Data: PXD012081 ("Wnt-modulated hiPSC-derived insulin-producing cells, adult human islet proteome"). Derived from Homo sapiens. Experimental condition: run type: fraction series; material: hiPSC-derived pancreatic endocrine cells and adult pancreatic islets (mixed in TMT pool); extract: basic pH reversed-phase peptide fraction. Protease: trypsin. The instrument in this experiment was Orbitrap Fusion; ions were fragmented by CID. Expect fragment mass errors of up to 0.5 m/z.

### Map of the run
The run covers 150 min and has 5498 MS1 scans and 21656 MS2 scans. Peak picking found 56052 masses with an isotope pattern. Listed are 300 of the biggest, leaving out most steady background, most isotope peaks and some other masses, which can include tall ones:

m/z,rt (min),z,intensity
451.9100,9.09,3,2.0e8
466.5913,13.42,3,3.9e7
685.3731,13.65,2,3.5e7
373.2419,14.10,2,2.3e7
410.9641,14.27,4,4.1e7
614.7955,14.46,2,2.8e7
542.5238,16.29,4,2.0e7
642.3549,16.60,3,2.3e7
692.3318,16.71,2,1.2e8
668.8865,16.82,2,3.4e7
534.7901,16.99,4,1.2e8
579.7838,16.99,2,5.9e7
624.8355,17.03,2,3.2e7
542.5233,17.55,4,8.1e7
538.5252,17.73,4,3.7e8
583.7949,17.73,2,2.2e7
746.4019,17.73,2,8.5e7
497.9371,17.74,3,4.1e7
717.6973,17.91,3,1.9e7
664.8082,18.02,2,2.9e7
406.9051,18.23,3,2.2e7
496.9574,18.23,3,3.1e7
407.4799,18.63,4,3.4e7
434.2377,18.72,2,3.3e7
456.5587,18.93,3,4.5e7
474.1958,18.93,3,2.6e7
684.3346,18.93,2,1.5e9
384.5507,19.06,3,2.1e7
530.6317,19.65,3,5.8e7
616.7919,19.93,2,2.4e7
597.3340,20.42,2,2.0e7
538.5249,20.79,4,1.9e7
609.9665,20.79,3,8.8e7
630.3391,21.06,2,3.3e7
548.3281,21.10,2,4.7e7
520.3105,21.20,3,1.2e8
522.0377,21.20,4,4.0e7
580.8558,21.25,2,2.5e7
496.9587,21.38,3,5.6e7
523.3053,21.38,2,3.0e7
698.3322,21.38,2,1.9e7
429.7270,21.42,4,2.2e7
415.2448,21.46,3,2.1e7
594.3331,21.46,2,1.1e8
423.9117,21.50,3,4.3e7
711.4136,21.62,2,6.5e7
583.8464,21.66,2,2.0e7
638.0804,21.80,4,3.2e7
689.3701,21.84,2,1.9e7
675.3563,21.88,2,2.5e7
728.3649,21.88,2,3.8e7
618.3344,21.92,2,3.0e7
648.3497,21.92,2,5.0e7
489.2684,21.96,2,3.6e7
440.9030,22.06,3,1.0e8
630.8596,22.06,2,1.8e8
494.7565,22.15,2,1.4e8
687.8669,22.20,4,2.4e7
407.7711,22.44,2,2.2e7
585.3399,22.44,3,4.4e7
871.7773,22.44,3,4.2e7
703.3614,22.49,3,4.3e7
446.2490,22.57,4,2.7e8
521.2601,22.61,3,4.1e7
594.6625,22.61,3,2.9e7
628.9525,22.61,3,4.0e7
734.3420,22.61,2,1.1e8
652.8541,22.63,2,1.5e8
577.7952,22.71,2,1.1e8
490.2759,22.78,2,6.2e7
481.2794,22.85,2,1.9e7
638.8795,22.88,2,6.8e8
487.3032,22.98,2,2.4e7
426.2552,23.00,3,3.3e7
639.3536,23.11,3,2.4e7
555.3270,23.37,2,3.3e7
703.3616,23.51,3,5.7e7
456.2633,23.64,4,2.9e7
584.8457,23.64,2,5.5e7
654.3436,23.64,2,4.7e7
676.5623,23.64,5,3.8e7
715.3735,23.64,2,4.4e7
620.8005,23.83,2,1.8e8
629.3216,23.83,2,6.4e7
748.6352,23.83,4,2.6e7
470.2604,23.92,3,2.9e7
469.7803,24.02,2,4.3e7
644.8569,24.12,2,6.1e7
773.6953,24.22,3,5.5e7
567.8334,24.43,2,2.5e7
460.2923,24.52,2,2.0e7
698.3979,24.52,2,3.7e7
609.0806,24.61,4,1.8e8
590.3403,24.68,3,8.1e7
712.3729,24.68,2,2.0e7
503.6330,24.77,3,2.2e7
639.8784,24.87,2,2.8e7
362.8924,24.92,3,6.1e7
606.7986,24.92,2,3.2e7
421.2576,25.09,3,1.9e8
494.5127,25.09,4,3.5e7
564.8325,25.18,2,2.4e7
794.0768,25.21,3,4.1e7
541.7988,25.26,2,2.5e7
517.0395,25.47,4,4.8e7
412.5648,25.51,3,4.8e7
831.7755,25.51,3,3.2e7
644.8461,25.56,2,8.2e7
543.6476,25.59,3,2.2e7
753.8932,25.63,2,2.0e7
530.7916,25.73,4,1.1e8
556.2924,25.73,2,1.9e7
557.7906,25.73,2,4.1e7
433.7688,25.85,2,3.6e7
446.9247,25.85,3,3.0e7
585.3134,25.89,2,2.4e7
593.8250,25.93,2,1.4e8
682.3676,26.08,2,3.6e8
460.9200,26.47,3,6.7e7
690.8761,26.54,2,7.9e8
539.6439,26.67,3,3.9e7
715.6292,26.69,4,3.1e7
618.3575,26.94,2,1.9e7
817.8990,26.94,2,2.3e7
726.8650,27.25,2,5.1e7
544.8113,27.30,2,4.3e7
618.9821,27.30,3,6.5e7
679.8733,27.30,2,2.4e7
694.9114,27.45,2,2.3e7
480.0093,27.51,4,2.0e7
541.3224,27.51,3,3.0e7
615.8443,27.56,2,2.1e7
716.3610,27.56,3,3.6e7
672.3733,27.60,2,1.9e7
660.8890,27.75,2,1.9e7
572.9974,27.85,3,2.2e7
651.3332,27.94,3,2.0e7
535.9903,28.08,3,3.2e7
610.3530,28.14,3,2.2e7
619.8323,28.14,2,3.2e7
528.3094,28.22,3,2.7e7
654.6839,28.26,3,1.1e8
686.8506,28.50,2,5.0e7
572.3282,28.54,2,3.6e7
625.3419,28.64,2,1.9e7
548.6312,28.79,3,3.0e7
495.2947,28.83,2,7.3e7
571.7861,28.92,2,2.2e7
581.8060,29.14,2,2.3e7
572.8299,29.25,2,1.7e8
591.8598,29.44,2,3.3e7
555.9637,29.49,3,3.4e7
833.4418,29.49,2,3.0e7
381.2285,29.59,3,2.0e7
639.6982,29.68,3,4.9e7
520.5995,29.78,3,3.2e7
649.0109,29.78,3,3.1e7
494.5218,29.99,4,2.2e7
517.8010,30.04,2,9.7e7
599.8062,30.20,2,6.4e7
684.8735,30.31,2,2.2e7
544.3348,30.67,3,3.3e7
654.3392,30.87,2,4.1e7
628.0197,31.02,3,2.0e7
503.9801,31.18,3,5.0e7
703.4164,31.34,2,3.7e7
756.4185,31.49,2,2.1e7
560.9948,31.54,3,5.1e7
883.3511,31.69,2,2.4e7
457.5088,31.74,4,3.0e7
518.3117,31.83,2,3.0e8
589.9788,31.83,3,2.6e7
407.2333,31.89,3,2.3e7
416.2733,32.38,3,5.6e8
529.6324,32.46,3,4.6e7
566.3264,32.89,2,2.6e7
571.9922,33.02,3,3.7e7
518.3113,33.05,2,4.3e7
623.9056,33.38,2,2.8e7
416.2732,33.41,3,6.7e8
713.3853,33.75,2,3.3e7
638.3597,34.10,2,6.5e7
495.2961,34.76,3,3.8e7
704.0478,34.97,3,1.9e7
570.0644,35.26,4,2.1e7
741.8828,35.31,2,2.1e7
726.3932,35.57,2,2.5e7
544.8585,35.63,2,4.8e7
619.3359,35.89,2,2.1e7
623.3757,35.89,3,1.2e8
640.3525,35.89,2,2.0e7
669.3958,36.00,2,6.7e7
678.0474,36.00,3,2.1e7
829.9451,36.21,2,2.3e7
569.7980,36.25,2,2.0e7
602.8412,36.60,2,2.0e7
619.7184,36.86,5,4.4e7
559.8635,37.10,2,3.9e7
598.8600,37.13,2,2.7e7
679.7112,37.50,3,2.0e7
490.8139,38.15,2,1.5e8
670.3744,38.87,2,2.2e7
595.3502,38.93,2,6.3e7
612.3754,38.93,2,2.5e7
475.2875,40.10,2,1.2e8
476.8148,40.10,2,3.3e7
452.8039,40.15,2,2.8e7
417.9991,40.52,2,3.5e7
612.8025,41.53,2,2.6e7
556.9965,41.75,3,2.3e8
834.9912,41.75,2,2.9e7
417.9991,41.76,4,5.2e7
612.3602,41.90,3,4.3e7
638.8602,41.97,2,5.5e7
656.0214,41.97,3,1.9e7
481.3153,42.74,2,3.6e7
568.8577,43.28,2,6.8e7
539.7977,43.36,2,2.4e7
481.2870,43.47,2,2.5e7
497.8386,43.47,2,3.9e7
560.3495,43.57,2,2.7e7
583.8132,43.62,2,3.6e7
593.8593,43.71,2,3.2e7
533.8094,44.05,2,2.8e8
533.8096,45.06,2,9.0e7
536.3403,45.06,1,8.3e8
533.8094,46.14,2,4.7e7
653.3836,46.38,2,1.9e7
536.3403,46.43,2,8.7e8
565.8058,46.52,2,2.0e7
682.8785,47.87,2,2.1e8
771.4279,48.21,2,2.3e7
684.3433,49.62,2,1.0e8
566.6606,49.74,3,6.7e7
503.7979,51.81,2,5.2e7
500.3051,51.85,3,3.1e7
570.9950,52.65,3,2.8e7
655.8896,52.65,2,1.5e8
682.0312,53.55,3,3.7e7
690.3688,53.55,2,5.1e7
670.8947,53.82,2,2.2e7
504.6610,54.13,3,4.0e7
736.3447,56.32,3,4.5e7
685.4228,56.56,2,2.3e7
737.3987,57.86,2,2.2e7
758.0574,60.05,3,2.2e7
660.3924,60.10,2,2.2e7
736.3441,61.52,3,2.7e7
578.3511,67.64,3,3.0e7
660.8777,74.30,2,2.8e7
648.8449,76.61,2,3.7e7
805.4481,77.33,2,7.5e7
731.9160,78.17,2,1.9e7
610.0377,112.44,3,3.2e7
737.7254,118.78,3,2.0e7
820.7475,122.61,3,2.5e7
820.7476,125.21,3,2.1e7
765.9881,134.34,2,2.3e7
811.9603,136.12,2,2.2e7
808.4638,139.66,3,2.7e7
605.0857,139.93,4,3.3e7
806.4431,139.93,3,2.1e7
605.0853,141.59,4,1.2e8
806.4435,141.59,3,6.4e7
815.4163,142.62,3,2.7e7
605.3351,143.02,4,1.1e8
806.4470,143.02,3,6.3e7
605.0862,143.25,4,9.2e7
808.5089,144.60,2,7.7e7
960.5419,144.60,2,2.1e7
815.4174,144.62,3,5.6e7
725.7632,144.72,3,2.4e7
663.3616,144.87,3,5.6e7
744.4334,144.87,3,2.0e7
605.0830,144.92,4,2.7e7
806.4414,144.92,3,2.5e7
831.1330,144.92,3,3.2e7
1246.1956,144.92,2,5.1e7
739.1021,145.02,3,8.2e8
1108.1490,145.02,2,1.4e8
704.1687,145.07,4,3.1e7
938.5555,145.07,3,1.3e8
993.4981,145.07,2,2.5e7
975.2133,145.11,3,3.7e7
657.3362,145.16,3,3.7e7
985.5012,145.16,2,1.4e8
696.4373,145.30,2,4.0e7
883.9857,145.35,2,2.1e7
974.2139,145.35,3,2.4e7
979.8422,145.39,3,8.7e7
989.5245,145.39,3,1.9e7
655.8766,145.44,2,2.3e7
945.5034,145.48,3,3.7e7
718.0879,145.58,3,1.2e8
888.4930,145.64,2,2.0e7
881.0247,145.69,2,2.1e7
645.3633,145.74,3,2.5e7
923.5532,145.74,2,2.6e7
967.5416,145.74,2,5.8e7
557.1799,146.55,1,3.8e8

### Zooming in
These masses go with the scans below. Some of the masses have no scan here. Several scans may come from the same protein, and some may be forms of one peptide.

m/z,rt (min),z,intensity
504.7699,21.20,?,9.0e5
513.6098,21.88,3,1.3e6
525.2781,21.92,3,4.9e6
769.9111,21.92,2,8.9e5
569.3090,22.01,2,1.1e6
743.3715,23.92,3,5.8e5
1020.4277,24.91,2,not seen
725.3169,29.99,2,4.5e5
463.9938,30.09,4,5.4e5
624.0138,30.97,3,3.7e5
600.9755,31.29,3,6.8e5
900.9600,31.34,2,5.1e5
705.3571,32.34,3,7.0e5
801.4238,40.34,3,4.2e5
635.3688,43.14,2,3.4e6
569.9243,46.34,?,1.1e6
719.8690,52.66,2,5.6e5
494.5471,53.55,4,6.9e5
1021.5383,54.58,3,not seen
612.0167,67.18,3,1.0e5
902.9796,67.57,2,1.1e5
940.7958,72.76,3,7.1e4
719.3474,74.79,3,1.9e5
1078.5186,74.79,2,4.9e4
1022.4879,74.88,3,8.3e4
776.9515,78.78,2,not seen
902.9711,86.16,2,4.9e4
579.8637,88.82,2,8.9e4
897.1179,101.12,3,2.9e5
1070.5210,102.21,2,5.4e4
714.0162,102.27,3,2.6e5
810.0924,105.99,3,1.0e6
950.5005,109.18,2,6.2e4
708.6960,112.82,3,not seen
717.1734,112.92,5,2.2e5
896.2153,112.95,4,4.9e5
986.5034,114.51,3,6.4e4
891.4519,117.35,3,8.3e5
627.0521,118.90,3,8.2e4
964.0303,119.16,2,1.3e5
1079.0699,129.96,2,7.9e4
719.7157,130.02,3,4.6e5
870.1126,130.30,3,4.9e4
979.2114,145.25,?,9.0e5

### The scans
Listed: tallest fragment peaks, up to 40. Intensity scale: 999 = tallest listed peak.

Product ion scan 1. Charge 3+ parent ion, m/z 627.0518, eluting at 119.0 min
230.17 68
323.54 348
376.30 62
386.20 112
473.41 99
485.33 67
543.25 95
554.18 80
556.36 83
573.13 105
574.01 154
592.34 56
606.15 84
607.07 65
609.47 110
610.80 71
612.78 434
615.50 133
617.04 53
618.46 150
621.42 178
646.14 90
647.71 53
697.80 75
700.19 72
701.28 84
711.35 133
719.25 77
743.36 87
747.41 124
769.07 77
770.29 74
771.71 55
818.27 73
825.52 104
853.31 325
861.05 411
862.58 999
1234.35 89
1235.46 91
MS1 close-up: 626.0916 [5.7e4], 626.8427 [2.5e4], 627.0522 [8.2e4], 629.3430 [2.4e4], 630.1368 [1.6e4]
Sequence: (+229.16)-GVVFSVTTVDLK(+229.16)R [98%]
Fragment annotation: {"323.54": "y3²⁺", "386.20": "b2", "485.33": "b3", "615.50": "y9-H2O²⁺", "621.42": "precursor-H2O³⁺", "697.80": "y10²⁺", "701.28": "b5-H2O", "719.25": "b5", "743.36": "y4-NH3", "747.41": "y11²⁺", "818.27": "b6", "853.31": "b12²⁺"}

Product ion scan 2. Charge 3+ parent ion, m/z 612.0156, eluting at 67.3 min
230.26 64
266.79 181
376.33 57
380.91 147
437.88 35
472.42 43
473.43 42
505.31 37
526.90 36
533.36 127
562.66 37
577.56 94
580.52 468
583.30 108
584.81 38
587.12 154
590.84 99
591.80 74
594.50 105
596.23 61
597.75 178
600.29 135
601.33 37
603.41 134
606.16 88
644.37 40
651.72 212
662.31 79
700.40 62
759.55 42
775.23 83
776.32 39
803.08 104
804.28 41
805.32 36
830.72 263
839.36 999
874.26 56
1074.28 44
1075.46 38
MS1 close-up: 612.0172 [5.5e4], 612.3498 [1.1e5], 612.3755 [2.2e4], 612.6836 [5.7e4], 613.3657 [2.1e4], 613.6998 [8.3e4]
Sequence: (+229.16)-STDELVAEVEK(+229.16)R [99%]
Fragment annotation: {"266.79": "y2²⁺", "380.91": "y4²⁺", "437.88": "b6²⁺", "505.31": "a3", "533.36": "b3", "587.12": "y8²⁺ or b9²⁺", "606.16": "precursor-H2O³⁺", "651.72": "b10²⁺ or y9²⁺", "662.31": "b4", "759.55": "y11²⁺", "775.23": "b5", "776.32": "b5 13C", "830.72": "b11²⁺", "874.26": "b6"}

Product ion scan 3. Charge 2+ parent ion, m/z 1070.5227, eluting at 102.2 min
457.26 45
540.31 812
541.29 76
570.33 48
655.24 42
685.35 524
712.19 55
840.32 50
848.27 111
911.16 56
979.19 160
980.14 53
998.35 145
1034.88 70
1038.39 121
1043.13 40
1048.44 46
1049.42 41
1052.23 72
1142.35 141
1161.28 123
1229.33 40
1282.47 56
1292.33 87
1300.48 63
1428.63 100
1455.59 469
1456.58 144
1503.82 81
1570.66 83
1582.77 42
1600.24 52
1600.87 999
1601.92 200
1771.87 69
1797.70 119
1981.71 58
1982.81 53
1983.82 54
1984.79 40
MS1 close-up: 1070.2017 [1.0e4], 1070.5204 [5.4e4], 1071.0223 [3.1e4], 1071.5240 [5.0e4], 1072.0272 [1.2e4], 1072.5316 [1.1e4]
Sequence: (+229.16)-LGGLDYMYSAQGN(+0.98)GGGPPR [98%]
Fragment annotation: {"457.26": "b3", "540.31": "y6", "541.29": "y6 13C", "570.33": "b4", "655.24": "y7", "685.35": "b5", "712.19": "y8", "840.32": "y9", "848.27": "b6", "911.16": "y10", "979.19": "b7", "980.14": "b7 13C", "998.35": "y11", "1142.35": "b8", "1161.28": "y12", "1229.33": "b9", "1282.47": "b10-H2O", "1292.33": "y13", "1300.48": "b10", "1428.63": "b11", "1455.59": "y14", "1456.58": "y14 13C", "1570.66": "y15", "1582.77": "b13-H2O", "1600.87": "b13", "1601.92": "b13 13C", "1771.87": "b16", "1797.70": "y18"}

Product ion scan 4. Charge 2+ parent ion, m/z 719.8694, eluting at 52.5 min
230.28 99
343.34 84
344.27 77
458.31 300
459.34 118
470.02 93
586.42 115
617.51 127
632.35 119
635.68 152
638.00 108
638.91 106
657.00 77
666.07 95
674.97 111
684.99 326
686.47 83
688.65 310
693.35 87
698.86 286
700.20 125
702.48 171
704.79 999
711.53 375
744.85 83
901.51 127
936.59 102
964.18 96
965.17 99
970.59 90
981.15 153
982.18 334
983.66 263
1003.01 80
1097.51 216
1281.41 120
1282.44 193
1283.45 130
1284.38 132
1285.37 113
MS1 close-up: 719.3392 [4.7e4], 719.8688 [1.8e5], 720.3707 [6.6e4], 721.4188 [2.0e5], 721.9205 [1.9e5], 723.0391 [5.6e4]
Sequence: (+229.16)-LDQVSQFGC(+57.02)R [90%]
Fragment annotation: {"343.34": "b1", "458.31": "b2", "459.34": "b2 13C", "586.42": "b3", "684.99": "b4", "981.15": "y8"}

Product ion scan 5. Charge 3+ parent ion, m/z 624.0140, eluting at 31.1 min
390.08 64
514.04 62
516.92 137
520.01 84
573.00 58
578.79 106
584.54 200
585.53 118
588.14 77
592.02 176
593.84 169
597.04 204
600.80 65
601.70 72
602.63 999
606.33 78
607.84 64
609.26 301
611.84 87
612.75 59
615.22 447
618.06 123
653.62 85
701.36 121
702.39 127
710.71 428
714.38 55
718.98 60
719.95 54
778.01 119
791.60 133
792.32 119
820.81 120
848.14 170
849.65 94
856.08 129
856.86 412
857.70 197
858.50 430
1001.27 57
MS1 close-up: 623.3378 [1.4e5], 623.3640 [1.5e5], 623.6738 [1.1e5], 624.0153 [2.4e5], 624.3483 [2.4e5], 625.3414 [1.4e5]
Sequence: (+229.16)-SK(+229.16)QTEC(+57.02)LNYIR [95%]
Fragment annotation: {"516.92": "b5²⁺", "597.04": "b6²⁺", "618.06": "precursor-H2O³⁺", "653.62": "b7²⁺", "701.36": "b8-H2O²⁺", "710.71": "b8²⁺", "792.32": "b9²⁺"}

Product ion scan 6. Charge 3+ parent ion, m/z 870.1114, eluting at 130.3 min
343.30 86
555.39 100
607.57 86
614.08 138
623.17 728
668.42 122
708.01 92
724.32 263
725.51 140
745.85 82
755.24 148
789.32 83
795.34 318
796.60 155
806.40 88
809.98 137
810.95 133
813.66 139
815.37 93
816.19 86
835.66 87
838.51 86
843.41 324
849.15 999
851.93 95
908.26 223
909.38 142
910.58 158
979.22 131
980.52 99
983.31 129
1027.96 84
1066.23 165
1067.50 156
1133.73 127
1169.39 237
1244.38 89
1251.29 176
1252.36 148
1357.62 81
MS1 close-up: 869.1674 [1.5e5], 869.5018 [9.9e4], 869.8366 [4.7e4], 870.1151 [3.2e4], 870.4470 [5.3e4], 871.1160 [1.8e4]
Sequence: (+229.16)-LPDLSLDNM(+15.99)IGQSAIAGEEHPR [99%]
Fragment annotation: {"623.17": "b9²⁺", "668.42": "b4", "708.01": "b11²⁺", "724.32": "y6", "725.51": "y6 13C", "755.24": "b5", "795.34": "y7", "806.40": "b13-H2O²⁺", "813.66": "y15²⁺", "815.37": "b13²⁺", "908.26": "y8", "909.38": "y8 13C", "979.22": "y9", "983.31": "b7", "1066.23": "y10", "1133.73": "y21²⁺", "1169.39": "b20²⁺", "1244.38": "b9", "1251.29": "y12", "1252.36": "y12 13C", "1357.62": "b10"}

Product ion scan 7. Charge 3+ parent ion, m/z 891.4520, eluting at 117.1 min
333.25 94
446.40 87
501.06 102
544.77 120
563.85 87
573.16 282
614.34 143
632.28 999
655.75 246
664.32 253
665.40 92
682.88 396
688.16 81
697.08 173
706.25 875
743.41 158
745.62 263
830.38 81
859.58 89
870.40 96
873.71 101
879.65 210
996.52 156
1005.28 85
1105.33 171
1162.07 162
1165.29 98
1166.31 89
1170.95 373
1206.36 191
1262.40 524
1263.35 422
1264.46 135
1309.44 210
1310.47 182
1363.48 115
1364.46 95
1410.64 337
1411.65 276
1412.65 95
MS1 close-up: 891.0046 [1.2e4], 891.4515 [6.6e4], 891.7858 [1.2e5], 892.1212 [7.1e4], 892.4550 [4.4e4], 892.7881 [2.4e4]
Sequence: (+229.16)-ATLVESSTSGFTPGGGGSSVSMIASR [90%]
Fragment annotation: {"333.25": "y3", "614.34": "b4", "632.28": "y14²⁺", "664.32": "y6", "665.40": "y6 13C", "743.41": "b5", "830.38": "b6", "859.58": "b17-H2O²⁺", "1005.28": "b20²⁺", "1105.33": "b9", "1165.29": "y13", "1166.31": "y13 13C", "1170.95": "b23²⁺", "1206.36": "b24²⁺", "1262.40": "y14", "1263.35": "y14 13C", "1309.44": "b11", "1310.47": "b11 13C", "1363.48": "y15", "1364.46": "y15 13C", "1410.64": "b12", "1411.65": "b12 13C"}

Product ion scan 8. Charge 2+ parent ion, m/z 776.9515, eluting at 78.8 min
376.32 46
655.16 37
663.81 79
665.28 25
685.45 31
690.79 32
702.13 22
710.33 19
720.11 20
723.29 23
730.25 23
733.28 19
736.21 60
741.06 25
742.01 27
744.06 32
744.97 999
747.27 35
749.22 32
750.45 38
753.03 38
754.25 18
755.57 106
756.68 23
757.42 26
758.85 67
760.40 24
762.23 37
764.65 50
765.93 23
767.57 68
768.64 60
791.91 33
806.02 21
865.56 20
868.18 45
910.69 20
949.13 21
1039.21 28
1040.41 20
Sequence: (+229.16)-NLGFQM(+15.99)LQK(+229.16) [90%]
Fragment annotation: {"376.32": "y1"}

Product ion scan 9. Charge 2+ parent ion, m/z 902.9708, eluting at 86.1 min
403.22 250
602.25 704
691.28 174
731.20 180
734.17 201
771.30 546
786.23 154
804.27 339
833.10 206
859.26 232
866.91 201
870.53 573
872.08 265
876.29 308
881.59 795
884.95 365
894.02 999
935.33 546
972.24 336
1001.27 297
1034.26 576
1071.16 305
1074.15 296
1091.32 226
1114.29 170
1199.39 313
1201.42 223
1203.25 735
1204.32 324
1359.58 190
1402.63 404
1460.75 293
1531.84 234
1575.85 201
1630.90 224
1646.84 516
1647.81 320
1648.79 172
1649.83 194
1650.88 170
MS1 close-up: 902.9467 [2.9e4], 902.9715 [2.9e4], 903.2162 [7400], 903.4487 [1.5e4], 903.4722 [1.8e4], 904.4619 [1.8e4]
Sequence: (+229.16)-DTGTSLMVGPVDEVR [99%]
Fragment annotation: {"403.22": "y3", "691.28": "b5", "731.20": "y14²⁺", "771.30": "y7", "786.23": "b6-H2O", "804.27": "b6", "870.53": "y8", "894.02": "precursor-H2O²⁺", "935.33": "b7", "1001.27": "y9", "1034.26": "b8", "1091.32": "b9", "1114.29": "y10", "1201.42": "y11", "1359.58": "y13", "1402.63": "b12", "1460.75": "y14", "1531.84": "b13", "1630.90": "b14"}

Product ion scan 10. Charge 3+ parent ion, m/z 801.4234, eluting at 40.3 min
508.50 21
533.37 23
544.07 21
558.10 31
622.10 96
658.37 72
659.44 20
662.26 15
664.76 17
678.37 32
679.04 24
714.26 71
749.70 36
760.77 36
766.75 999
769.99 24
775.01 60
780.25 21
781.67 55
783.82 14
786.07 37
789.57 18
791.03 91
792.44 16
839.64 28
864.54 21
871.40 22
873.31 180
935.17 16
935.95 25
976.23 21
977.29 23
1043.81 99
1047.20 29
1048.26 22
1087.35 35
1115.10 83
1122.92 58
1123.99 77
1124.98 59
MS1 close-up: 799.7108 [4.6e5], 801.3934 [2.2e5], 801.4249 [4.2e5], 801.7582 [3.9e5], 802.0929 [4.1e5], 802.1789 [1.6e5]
Sequence: (+229.16)-SPEDK(+229.16)VQIAANEETQER [99%]
Fragment annotation: {"533.37": "y4", "622.10": "b7²⁺", "658.37": "b4", "659.44": "b4 13C", "749.70": "b10²⁺", "873.31": "y13²⁺", "1043.81": "y16²⁺"}

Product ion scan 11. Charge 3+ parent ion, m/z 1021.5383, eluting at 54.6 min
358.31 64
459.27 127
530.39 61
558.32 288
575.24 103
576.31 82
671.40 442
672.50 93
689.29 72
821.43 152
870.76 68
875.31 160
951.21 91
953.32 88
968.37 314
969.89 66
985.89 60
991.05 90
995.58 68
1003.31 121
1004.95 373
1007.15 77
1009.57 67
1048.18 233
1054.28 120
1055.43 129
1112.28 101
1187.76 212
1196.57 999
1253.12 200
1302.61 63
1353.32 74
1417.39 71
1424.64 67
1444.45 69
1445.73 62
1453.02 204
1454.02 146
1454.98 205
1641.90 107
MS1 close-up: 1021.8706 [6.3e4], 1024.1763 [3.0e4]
Sequence: (+229.16)-GATVLPANTPGNVGSGK(+229.16)DQC(+57.02)C(+57.02)SGK(+229.16) [90%]
Fragment annotation: {"459.27": "b3", "530.39": "a4", "558.32": "b4", "575.24": "y12-H2O³⁺ or y12-NH3³⁺", "671.40": "b5", "672.50": "b5 13C", "821.43": "b7-H2O or y11²⁺", "870.76": "y12²⁺", "968.37": "y6", "991.05": "b17²⁺", "1004.95": "y15²⁺", "1048.18": "b18²⁺", "1055.43": "y16²⁺", "1112.28": "b19²⁺", "1187.76": "y19-H2O²⁺", "1196.57": "y19²⁺", "1253.12": "y20²⁺", "1302.61": "y21²⁺", "1353.32": "y22²⁺", "1641.90": "y11"}

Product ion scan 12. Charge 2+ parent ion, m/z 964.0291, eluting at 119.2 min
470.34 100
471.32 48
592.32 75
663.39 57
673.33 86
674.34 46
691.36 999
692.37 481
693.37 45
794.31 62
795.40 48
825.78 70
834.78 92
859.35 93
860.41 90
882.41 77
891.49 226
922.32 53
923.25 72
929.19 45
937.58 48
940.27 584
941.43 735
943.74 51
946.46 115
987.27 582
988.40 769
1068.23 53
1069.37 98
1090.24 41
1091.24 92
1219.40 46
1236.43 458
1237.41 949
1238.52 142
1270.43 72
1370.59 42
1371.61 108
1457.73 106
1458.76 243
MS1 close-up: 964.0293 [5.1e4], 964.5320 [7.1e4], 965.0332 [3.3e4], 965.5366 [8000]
Sequence: (+229.16)-FQSVPAQPGQTSPLLQ [85%]
Fragment annotation: {"470.34": "y4", "592.32": "b3", "663.39": "a4", "673.33": "b4-H2O", "691.36": "b4", "692.37": "b4 13C", "859.35": "b6", "922.32": "y9-H2O", "940.27": "y9", "987.27": "b7", "1219.40": "y12-NH3", "1236.43": "y12", "1370.59": "b11", "1457.73": "b12"}

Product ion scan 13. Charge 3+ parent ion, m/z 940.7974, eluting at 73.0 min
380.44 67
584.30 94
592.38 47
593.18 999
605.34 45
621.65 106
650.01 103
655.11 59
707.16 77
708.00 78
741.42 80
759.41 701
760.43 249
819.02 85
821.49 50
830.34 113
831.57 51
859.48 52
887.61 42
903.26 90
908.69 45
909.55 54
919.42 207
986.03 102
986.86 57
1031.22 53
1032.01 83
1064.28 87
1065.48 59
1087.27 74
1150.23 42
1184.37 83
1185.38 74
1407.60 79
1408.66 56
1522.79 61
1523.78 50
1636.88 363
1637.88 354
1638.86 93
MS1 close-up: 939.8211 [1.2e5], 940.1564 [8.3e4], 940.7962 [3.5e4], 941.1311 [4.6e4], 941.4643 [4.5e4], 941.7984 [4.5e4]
Sequence: (+42.01)-AMNYNAK(+229.16)DEVDGGPPC(+57.02)APGGTAK(+229.16) [99%]
Fragment annotation: {"380.44": "y6²⁺", "593.18": "y10²⁺", "605.34": "y4", "621.65": "y11²⁺", "650.01": "y12²⁺", "707.16": "b6", "741.42": "y6-H2O", "759.41": "y6", "760.43": "y6 13C", "819.02": "b13²⁺", "830.34": "y7", "903.26": "y22³⁺", "1031.22": "b17²⁺", "1064.28": "b7", "1150.23": "y19²⁺", "1184.37": "y10", "1185.38": "y10 13C", "1407.60": "b10", "1408.66": "b10 13C", "1522.79": "b11", "1523.78": "b11 13C", "1636.88": "b13", "1637.88": "b13 13C"}

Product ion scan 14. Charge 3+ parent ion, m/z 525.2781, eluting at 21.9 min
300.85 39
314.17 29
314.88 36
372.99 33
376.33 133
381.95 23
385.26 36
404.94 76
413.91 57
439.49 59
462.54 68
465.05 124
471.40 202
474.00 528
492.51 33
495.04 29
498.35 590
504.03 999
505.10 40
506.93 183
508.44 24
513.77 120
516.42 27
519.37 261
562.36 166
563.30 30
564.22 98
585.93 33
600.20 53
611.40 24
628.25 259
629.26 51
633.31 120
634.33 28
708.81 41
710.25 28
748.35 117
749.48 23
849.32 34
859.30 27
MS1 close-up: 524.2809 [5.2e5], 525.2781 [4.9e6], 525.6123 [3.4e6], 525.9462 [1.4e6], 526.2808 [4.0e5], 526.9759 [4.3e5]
Sequence: (+229.16)-M(+15.99)NHPTDAWK(+229.16) [99%]
Fragment annotation: {"376.33": "y1", "471.40": "b6²⁺", "474.00": "y6²⁺", "506.93": "b7²⁺", "519.37": "precursor-H2O³⁺", "562.36": "y2", "563.30": "y2 13C", "628.25": "b3", "629.26": "b3 13C", "633.31": "y3", "634.33": "y3 13C", "748.35": "y4", "749.48": "y4 13C", "849.32": "y5"}

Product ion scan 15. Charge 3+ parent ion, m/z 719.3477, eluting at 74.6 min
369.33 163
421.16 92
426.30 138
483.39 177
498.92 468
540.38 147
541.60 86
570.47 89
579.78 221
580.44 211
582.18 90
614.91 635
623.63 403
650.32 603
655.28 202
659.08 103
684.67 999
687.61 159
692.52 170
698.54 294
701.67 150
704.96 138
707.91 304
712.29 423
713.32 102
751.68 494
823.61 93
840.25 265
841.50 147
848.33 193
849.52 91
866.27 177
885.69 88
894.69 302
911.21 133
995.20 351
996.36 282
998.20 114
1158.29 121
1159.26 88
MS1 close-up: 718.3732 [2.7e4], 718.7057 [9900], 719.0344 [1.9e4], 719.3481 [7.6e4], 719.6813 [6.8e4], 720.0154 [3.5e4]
Compared with scan 3, this peptide measures about 15.99 Da heavier. Recurring here: that scan's b4, b6, y6, y7, y8, y9 and y10.
Sequence: (+229.16)-LGGLDYM(+15.99)YSAQGN(+0.98)GGGPPR [95%]
Fragment annotation: {"369.33": "y3", "421.16": "y9²⁺", "426.30": "y4", "483.39": "y5", "540.38": "y6", "570.47": "b4", "623.63": "b9²⁺", "655.28": "y7", "659.08": "b10²⁺", "712.29": "y8", "713.32": "y8 13C", "751.68": "b12²⁺", "840.25": "y9", "848.33": "b6", "849.52": "b6 13C", "866.27": "b15²⁺", "894.69": "b16²⁺", "911.21": "y10"}

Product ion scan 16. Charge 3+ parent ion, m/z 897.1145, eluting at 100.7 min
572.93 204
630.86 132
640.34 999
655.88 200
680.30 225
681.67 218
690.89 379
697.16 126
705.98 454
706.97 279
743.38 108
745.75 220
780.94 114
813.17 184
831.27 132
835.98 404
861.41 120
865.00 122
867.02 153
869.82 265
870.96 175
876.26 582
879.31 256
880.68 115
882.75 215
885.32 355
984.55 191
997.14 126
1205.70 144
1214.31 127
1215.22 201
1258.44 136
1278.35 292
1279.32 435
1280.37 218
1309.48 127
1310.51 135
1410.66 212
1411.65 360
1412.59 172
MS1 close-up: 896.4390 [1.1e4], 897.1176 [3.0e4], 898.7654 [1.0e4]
Sequence: no peptide assigned

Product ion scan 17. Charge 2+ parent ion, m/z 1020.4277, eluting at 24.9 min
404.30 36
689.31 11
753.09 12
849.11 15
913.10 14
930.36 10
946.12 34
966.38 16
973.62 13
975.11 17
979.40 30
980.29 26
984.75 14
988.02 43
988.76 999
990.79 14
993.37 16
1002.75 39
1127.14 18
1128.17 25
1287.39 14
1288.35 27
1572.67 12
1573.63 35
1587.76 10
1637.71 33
Sequence: (+229.16)-C(+57.02)M(+15.99)SEC(+57.02)PGGYYADATGR [90%]
Fragment annotation: {"404.30": "y4"}

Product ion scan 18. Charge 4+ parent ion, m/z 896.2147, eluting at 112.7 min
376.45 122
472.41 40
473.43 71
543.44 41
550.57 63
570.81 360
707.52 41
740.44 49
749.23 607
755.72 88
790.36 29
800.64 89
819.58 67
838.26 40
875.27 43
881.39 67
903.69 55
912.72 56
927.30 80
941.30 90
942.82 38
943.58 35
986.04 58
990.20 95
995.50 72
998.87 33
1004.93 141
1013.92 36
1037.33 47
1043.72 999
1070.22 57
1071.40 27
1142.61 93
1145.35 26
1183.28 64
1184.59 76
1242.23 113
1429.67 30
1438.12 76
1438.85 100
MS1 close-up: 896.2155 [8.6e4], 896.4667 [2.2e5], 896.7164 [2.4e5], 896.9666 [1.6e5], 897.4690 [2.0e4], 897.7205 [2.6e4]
Sequence: (+229.16)-LEAPDADELPK(+229.16)GEFDPGQDTYQHPPK(+229.16) [99%]
Fragment annotation: {"376.45": "y1", "472.41": "b2", "473.43": "y2", "543.44": "b3", "550.57": "y7²⁺", "570.81": "y3", "707.52": "y4", "749.23": "y11²⁺", "755.72": "b5", "800.64": "y17³⁺", "819.58": "b11²⁺", "838.26": "y18³⁺", "881.39": "y19³⁺", "903.69": "b13-H2O²⁺", "912.72": "b13²⁺", "941.30": "b7", "986.04": "b14²⁺", "1004.93": "b23³⁺", "1043.72": "b15²⁺", "1142.61": "y16-H2O²⁺", "1184.59": "b18²⁺", "1242.23": "b19²⁺"}

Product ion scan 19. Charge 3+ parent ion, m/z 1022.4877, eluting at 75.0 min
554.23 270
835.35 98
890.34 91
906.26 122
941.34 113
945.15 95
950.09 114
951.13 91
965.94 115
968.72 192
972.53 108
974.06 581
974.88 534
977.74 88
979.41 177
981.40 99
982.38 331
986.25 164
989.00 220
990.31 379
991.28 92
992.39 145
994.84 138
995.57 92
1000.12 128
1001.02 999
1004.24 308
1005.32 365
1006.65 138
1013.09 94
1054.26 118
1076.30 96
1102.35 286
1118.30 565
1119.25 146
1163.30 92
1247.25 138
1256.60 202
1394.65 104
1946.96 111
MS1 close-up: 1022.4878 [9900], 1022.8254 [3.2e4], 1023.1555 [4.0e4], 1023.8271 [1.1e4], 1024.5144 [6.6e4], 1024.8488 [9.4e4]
Sequence: (+229.16)-EM(+15.99)LESAVLPPEDMSQSGPSGSHPQGPR [80%] / (+229.16)-EMLESAVLPPEDM(+15.99)SQSGPSGSHPQGPR [5%]
Too few site-determining ions to place the modification firmly.
Fragment annotation (best match): {"554.23": "y5", "835.35": "y8 or b5", "906.26": "b6", "974.06": "y19²⁺", "986.25": "b16-H2O²⁺", "995.57": "b16²⁺", "1005.32": "b7", "1076.30": "y11", "1118.30": "b8", "1119.25": "b8 13C", "1163.30": "y12", "1256.60": "b22²⁺"}

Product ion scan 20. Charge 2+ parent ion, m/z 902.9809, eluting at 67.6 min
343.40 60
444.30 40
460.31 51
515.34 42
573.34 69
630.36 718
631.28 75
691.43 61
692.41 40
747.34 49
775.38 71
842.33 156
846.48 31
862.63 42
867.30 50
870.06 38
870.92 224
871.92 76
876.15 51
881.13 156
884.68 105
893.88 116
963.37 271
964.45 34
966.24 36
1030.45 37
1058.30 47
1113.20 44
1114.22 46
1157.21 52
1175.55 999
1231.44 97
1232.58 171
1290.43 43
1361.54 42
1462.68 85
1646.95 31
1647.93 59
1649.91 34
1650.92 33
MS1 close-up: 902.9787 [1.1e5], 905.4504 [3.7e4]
Sequence: (+229.16)-LTADPDSEVATTSLR [99%]
Fragment annotation: {"343.40": "b1", "444.30": "b2", "515.34": "b3", "630.36": "b4", "747.34": "y7", "842.33": "b6", "893.88": "precursor-H2O²⁺", "963.37": "y9", "964.45": "y9 13C", "1030.45": "a8", "1058.30": "b8", "1175.55": "y11", "1290.43": "y12", "1361.54": "y13", "1462.68": "y14"}

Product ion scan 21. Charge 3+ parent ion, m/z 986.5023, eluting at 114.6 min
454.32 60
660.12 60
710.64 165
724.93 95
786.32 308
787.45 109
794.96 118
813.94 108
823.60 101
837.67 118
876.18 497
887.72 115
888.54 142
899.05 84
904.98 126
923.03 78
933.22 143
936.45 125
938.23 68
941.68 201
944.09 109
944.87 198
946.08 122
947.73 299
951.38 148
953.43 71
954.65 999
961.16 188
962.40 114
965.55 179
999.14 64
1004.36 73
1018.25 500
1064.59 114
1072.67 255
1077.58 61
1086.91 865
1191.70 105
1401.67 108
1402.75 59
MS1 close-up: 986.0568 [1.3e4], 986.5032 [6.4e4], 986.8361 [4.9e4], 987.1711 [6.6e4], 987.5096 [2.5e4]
Sequence: (+229.16)-QGGASQ(+0.98)SDK(+229.16)TPEELFHPLGADSQV [50%] / (+229.16)-Q(+0.98)GGASQSDK(+229.16)TPEELFHPLGADSQV [30%]
Too few site-determining ions to place the modification firmly.
Fragment annotation (best match): {"454.32": "b3-H2O", "660.12": "b9²⁺", "710.64": "b10²⁺", "724.93": "b16³⁺", "786.32": "y8", "787.45": "y8 13C", "794.96": "b18³⁺", "813.94": "b19³⁺", "823.60": "b12²⁺", "837.67": "b20³⁺", "876.18": "b21³⁺", "904.98": "b22³⁺", "944.87": "b14²⁺", "947.73": "b23³⁺", "999.14": "y16²⁺", "1018.25": "b15²⁺", "1077.58": "b16-H2O²⁺", "1086.91": "b16²⁺", "1191.70": "b18²⁺", "1401.67": "b10-H2O"}

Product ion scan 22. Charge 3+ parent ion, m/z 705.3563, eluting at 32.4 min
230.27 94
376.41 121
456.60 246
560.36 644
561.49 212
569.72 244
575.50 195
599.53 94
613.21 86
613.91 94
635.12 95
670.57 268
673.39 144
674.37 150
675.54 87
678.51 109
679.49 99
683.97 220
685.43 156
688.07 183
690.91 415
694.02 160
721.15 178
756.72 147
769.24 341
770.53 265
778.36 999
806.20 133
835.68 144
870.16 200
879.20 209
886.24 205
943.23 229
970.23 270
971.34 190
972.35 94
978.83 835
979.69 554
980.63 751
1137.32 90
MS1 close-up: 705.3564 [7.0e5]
Sequence: (+229.16)-NTDQASMPENTVAQK(+229.16) + a sodium ion in place of a proton (+21.982 Da) (site open) [90%]
Fragment annotation: {"376.41": "y1", "560.36": "b3", "561.49": "b3 13C", "569.72": "y8²⁺", "575.50": "y3", "613.21": "b9²⁺", "635.12": "y9²⁺", "670.57": "b10²⁺", "674.37": "y4", "675.54": "y4 13C", "678.51": "y10²⁺", "721.15": "b11²⁺", "770.53": "b12²⁺", "778.36": "y12²⁺", "806.20": "b13²⁺", "835.68": "y13²⁺", "870.16": "b14²⁺", "886.24": "y14²⁺"}

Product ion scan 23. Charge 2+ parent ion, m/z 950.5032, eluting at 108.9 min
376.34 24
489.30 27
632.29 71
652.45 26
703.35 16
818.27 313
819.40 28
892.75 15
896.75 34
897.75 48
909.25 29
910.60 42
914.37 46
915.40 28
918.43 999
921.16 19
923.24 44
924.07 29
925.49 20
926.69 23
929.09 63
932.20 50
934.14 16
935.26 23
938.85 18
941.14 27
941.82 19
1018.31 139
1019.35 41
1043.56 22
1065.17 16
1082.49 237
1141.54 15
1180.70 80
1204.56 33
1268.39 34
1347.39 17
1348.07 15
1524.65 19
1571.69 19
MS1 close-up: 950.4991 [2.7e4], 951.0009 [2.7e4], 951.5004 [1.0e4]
Sequence: (+229.16)-VTSDADPM(+15.99)WYLK(+229.16) [99%]
Fragment annotation: {"376.34": "y1", "632.29": "b4", "652.45": "y3", "703.35": "b5", "818.27": "b6", "819.40": "b6 13C", "1082.49": "y6", "1180.70": "y7-NH3", "1524.65": "b11"}

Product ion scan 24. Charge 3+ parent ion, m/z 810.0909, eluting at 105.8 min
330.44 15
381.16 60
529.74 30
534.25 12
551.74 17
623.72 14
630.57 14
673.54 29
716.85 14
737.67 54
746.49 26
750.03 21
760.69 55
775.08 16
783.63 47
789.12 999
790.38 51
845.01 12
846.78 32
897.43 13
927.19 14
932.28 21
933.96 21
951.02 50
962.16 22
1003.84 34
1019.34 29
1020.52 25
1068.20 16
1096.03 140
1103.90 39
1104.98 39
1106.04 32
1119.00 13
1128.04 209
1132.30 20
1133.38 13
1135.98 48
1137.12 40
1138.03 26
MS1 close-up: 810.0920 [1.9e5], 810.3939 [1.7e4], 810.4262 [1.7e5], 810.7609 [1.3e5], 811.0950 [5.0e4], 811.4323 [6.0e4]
Sequence: (+229.16)-EM(+15.99)AC(+57.02)PYSVLISGDIK(+229.16)DR [99%]
Fragment annotation: {"760.69": "y4", "789.12": "y12-H2O²⁺", "846.78": "y13²⁺", "962.16": "y15²⁺", "1128.04": "b16²⁺"}

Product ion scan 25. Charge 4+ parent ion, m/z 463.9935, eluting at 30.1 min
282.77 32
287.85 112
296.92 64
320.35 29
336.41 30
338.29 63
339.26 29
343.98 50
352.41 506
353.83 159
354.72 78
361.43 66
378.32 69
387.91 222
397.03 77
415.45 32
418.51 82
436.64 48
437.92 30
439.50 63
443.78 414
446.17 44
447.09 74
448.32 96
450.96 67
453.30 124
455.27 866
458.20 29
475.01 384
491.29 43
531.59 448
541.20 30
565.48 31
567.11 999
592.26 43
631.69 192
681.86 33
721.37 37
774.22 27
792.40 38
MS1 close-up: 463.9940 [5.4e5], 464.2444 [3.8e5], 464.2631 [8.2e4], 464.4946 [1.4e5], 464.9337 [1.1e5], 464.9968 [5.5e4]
Sequence: (+229.16)-NM(+15.99)TEALLELHGHSR [99%]
Fragment annotation: {"353.83": "y6²⁺", "418.51": "y7²⁺", "453.30": "b6²⁺", "455.27": "y12³⁺", "475.01": "y8²⁺", "491.29": "b2", "531.59": "y9²⁺ or b12³⁺", "567.11": "y10²⁺", "592.26": "b3", "631.69": "y11²⁺", "681.86": "y12²⁺", "721.37": "b4", "792.40": "b5"}

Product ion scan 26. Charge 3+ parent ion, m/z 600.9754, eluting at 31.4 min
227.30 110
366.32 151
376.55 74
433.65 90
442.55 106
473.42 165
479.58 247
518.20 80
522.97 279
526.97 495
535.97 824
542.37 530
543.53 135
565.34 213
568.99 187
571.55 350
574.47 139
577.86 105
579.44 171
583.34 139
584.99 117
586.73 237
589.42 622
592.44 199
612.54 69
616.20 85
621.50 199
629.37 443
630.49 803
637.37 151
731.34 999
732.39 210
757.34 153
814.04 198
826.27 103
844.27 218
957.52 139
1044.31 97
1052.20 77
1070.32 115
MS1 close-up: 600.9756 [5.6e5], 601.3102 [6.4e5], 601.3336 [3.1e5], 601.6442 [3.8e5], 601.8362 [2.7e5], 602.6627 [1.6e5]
Sequence: (+229.16)-EVLC(+57.02)PESQSPNGVR [90%]
Fragment annotation: {"522.97": "b7²⁺", "526.97": "y10-H2O²⁺", "535.97": "y10²⁺", "542.37": "y5", "543.53": "y5 13C", "571.55": "b3", "577.86": "b8-H2O²⁺", "586.73": "b8²⁺", "612.54": "y6-NH3", "616.20": "y11²⁺", "621.50": "b9-H2O²⁺", "629.37": "y6", "630.49": "b9²⁺", "731.34": "b4", "732.39": "b4 13C", "757.34": "y7", "814.04": "b13²⁺", "844.27": "y8", "957.52": "b6"}

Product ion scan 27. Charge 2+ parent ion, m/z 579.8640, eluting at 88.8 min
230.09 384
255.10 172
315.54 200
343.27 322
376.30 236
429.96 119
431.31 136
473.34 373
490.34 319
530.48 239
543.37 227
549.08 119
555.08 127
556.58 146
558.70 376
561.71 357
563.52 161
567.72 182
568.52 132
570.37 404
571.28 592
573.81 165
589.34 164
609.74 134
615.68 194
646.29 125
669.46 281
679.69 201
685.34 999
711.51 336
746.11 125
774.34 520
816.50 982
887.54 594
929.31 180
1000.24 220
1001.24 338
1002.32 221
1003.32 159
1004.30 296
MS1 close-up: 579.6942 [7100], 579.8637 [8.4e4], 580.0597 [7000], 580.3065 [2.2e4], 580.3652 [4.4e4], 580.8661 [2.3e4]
Sequence: (+229.16)-LFVGQIPR [98%]
Fragment annotation: {"255.10": "y2-NH3", "343.27": "b1", "490.34": "b2", "570.37": "y5", "589.34": "b3", "646.29": "b4", "669.46": "y6", "774.34": "b5", "816.50": "y7", "887.54": "b6"}

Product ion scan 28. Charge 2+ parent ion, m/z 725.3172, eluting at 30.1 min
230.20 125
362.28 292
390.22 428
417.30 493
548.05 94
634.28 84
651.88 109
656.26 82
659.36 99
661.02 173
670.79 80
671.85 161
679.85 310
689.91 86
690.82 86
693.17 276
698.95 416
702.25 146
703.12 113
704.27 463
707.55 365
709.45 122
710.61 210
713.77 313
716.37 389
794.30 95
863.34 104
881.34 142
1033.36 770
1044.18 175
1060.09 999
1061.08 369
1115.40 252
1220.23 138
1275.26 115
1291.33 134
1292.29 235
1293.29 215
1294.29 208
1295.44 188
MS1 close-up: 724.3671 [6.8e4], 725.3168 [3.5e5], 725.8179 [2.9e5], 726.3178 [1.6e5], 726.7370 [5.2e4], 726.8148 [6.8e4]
Sequence: (+229.16)-C(+57.02)PFC(+57.02)SYAC(+57.02)R [99%]
Fragment annotation: {"362.28": "a1", "390.22": "b1", "634.28": "b3", "656.26": "y5", "716.37": "precursor-H2O²⁺", "794.30": "b4", "863.34": "b5-H2O", "881.34": "b5", "1044.18": "b6", "1060.09": "y8", "1061.08": "y8 13C", "1115.40": "b7", "1275.26": "b8"}

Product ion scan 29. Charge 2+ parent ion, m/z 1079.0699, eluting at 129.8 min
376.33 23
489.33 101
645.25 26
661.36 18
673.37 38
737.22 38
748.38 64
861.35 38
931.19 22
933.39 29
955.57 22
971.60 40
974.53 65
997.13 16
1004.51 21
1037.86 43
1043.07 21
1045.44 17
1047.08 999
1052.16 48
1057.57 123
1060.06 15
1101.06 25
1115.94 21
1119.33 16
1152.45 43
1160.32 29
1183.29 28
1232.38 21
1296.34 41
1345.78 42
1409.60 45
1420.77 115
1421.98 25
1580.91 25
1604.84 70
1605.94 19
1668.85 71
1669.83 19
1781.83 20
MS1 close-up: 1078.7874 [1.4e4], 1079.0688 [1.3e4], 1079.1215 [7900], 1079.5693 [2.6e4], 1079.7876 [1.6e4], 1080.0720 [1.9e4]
Sequence: (+229.16)-EM(+15.99)AC(+57.02)PYSVLISGDIK(+229.16) [99%]
Fragment annotation: {"376.33": "y1", "489.33": "y2", "661.36": "y4", "737.22": "b4", "748.38": "y5", "861.35": "y6", "974.53": "y7", "1183.29": "b8", "1296.34": "b9", "1409.60": "b10", "1420.77": "y11", "1580.91": "y12", "1668.85": "b13", "1669.83": "b13 13C"}

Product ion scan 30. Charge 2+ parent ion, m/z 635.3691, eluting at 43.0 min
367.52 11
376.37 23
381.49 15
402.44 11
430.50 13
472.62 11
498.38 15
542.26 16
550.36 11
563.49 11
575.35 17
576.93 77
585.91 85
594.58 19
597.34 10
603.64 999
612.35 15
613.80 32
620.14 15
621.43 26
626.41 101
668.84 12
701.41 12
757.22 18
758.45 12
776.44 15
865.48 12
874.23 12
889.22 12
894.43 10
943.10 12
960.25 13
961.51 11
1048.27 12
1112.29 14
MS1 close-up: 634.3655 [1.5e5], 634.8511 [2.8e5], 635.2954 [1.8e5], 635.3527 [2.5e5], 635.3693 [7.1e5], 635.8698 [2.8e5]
Sequence: (+229.16)-SIM(+15.99)SMVK(+229.16) [80%] / (+229.16)-SIMSM(+15.99)VK(+229.16) [10%]
Too few site-determining ions to place the modification firmly.
Fragment annotation (best match): {"376.37": "y1", "626.41": "precursor-H2O²⁺"}

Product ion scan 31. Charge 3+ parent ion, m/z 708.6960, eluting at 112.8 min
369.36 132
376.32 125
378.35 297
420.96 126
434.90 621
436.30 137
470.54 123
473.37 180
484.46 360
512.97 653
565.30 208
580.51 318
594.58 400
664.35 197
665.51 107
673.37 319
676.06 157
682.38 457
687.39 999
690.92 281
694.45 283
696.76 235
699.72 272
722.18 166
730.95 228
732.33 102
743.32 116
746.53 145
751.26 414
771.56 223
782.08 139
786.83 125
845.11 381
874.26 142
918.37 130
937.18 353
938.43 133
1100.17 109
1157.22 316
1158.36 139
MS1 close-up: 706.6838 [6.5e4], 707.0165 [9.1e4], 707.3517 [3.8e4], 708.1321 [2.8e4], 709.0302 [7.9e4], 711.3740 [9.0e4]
Sequence: (+229.16)-TAHSELVGYWSVEFGGR [99%]
Fragment annotation: {"376.32": "y7²⁺", "378.35": "b5²⁺", "434.90": "b6²⁺", "436.30": "y4", "484.46": "b7²⁺", "512.97": "b8²⁺", "565.30": "y5", "594.58": "b9²⁺", "664.35": "y6", "665.51": "y6 13C", "687.39": "b10²⁺", "730.95": "b11²⁺", "751.26": "y7", "771.56": "b12-H2O²⁺", "845.11": "b13²⁺", "918.37": "b14²⁺", "937.18": "y8", "1157.22": "y10", "1158.36": "y10 13C"}

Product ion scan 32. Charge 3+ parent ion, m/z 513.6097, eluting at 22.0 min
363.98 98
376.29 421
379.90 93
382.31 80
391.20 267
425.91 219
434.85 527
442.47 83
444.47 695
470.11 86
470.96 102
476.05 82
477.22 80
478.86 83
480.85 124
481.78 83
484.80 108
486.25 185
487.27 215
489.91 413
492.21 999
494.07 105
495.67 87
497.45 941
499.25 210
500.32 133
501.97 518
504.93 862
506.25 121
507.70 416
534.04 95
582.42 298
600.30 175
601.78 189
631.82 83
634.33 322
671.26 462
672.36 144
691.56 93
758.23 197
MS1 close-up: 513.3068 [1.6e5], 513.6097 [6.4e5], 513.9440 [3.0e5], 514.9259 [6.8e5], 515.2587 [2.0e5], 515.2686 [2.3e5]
Sequence: (+229.16)-QELASM(+15.99)EEK(+229.16) [99%]
Fragment annotation: {"376.29": "y1", "379.90": "b5²⁺", "391.20": "y4²⁺", "434.85": "y5²⁺", "444.47": "b6-H2O²⁺", "470.11": "y6²⁺ or b2-NH3", "487.27": "b2", "507.70": "precursor-H2O³⁺", "600.30": "b3", "634.33": "y3", "671.26": "b4", "672.36": "b4 13C", "758.23": "b5"}

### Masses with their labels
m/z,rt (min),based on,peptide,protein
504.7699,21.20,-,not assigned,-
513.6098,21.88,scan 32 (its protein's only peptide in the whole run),(+229.16)-QELASM(+15.99)EEK(+229.16),TMCC1 (or a close relative) (rests on one peptide)
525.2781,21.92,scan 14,(+229.16)-M(+15.99)NHPTDAWK(+229.16),CLTC
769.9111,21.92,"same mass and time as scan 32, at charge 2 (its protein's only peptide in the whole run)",(+229.16)-QELASM(+15.99)EEK(+229.16),TMCC1 (or a close relative) (rests on one peptide)
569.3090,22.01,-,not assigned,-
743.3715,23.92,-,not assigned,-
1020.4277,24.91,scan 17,(+229.16)-C(+57.02)M(+15.99)SEC(+57.02)PGGYYADATGR,FRAS1
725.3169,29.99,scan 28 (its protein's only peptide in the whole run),(+229.16)-C(+57.02)PFC(+57.02)SYAC(+57.02)R,IKZF2 (rests on one peptide)
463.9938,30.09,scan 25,(+229.16)-NM(+15.99)TEALLELHGHSR,CORO2B
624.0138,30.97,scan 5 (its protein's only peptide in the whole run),(+229.16)-SK(+229.16)QTEC(+57.02)LNYIR,SEMA4D (rests on one peptide)
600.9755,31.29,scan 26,(+229.16)-EVLC(+57.02)PESQSPNGVR,RRP1B
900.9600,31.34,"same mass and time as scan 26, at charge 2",(+229.16)-EVLC(+57.02)PESQSPNGVR,RRP1B
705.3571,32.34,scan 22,(+229.16)-NTDQASMPENTVAQK(+229.16) + a sodium ion in place of a proton (+21.982 Da) (site open),MYH10
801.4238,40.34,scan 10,(+229.16)-SPEDK(+229.16)VQIAANEETQER,NASP
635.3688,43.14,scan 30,(+229.16)-SIM(+15.99)SMVK(+229.16) (site uncertain),OGA
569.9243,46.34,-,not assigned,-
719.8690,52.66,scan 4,(+229.16)-LDQVSQFGC(+57.02)R,OGA
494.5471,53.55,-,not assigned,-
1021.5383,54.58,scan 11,(+229.16)-GATVLPANTPGNVGSGK(+229.16)DQC(+57.02)C(+57.02)SGK(+229.16),OSBP
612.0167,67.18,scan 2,(+229.16)-STDELVAEVEK(+229.16)R,CLTC (or a close relative)
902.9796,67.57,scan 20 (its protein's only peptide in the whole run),(+229.16)-LTADPDSEVATTSLR,PIAS3 (rests on one peptide)
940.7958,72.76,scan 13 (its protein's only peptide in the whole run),(+42.01)-AMNYNAK(+229.16)DEVDGGPPC(+57.02)APGGTAK(+229.16),TMEM30A (rests on one peptide)
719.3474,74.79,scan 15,(+229.16)-LGGLDYM(+15.99)YSAQGN(+0.98)GGGPPR,SCYL1
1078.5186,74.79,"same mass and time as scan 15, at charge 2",(+229.16)-LGGLDYM(+15.99)YSAQGN(+0.98)GGGPPR,SCYL1
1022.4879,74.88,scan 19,(+229.16)-EM(+15.99)LESAVLPPEDMSQSGPSGSHPQGPR (site uncertain),RRP1B
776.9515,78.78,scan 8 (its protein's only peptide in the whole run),(+229.16)-NLGFQM(+15.99)LQK(+229.16),SUGP2 (rests on one peptide)
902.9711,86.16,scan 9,(+229.16)-DTGTSLMVGPVDEVR,CTSD
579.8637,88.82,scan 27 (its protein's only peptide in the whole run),(+229.16)-LFVGQIPR,CELF3 (or a close relative) (rests on one peptide)
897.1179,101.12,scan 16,not assigned,-
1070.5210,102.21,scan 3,(+229.16)-LGGLDYMYSAQGN(+0.98)GGGPPR,SCYL1
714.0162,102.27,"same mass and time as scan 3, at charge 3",(+229.16)-LGGLDYMYSAQGN(+0.98)GGGPPR,SCYL1
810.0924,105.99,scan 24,(+229.16)-EM(+15.99)AC(+57.02)PYSVLISGDIK(+229.16)DR,FAM98B
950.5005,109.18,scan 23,(+229.16)-VTSDADPM(+15.99)WYLK(+229.16),POLR3B
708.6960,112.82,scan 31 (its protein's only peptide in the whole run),(+229.16)-TAHSELVGYWSVEFGGR,NIPSNAP3A (rests on one peptide)
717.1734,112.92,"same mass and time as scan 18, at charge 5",(+229.16)-LEAPDADELPK(+229.16)GEFDPGQDTYQHPPK(+229.16),ACO2
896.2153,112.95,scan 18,(+229.16)-LEAPDADELPK(+229.16)GEFDPGQDTYQHPPK(+229.16),ACO2
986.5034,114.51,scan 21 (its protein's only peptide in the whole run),(+229.16)-QGGASQ(+0.98)SDK(+229.16)TPEELFHPLGADSQV (uncertain),"SLC2A1, if the peptide is right (rests on one peptide)"
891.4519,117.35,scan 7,(+229.16)-ATLVESSTSGFTPGGGGSSVSMIASR,NASP
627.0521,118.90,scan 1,(+229.16)-GVVFSVTTVDLK(+229.16)R,CLIC4
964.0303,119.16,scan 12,(+229.16)-FQSVPAQPGQTSPLLQ,CLTC
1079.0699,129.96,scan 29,(+229.16)-EM(+15.99)AC(+57.02)PYSVLISGDIK(+229.16),FAM98B
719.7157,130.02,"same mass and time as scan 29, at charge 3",(+229.16)-EM(+15.99)AC(+57.02)PYSVLISGDIK(+229.16),FAM98B
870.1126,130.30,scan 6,(+229.16)-LPDLSLDNM(+15.99)IGQSAIAGEEHPR,WDR11
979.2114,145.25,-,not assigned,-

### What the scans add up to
- Scans 2, 12 and 14: 3 peptides of Clathrin heavy chain 1 (CLTC, Q00610). These scans cover residues 401-416, 841-852 and 1379-1387 of its 1675 residues. 1 of the peptides could also come from a close relative.
- Scans 4 and 30: 2 peptides of Protein O-GlcNAcase (OGA, O60502). These scans cover residues 158-167 and 649-655 of its 916 residues.
- Scans 7 and 10: 2 peptides of Nuclear autoantigenic sperm protein (NASP, P49321). These scans cover residues 451-467 and 672-697 of its 788 residues.
- Scans 19 and 26: 2 peptides of Ribosomal RNA processing protein 1 homolog B (RRP1B, Q14684). These scans cover residues 152-165 and 485-511 of its 758 residues.
- Scans 24 and 29: 2 peptides of Protein FAM98B (FAM98B, Q52LJ0). These scans cover residues 90-106 of its 433 residues.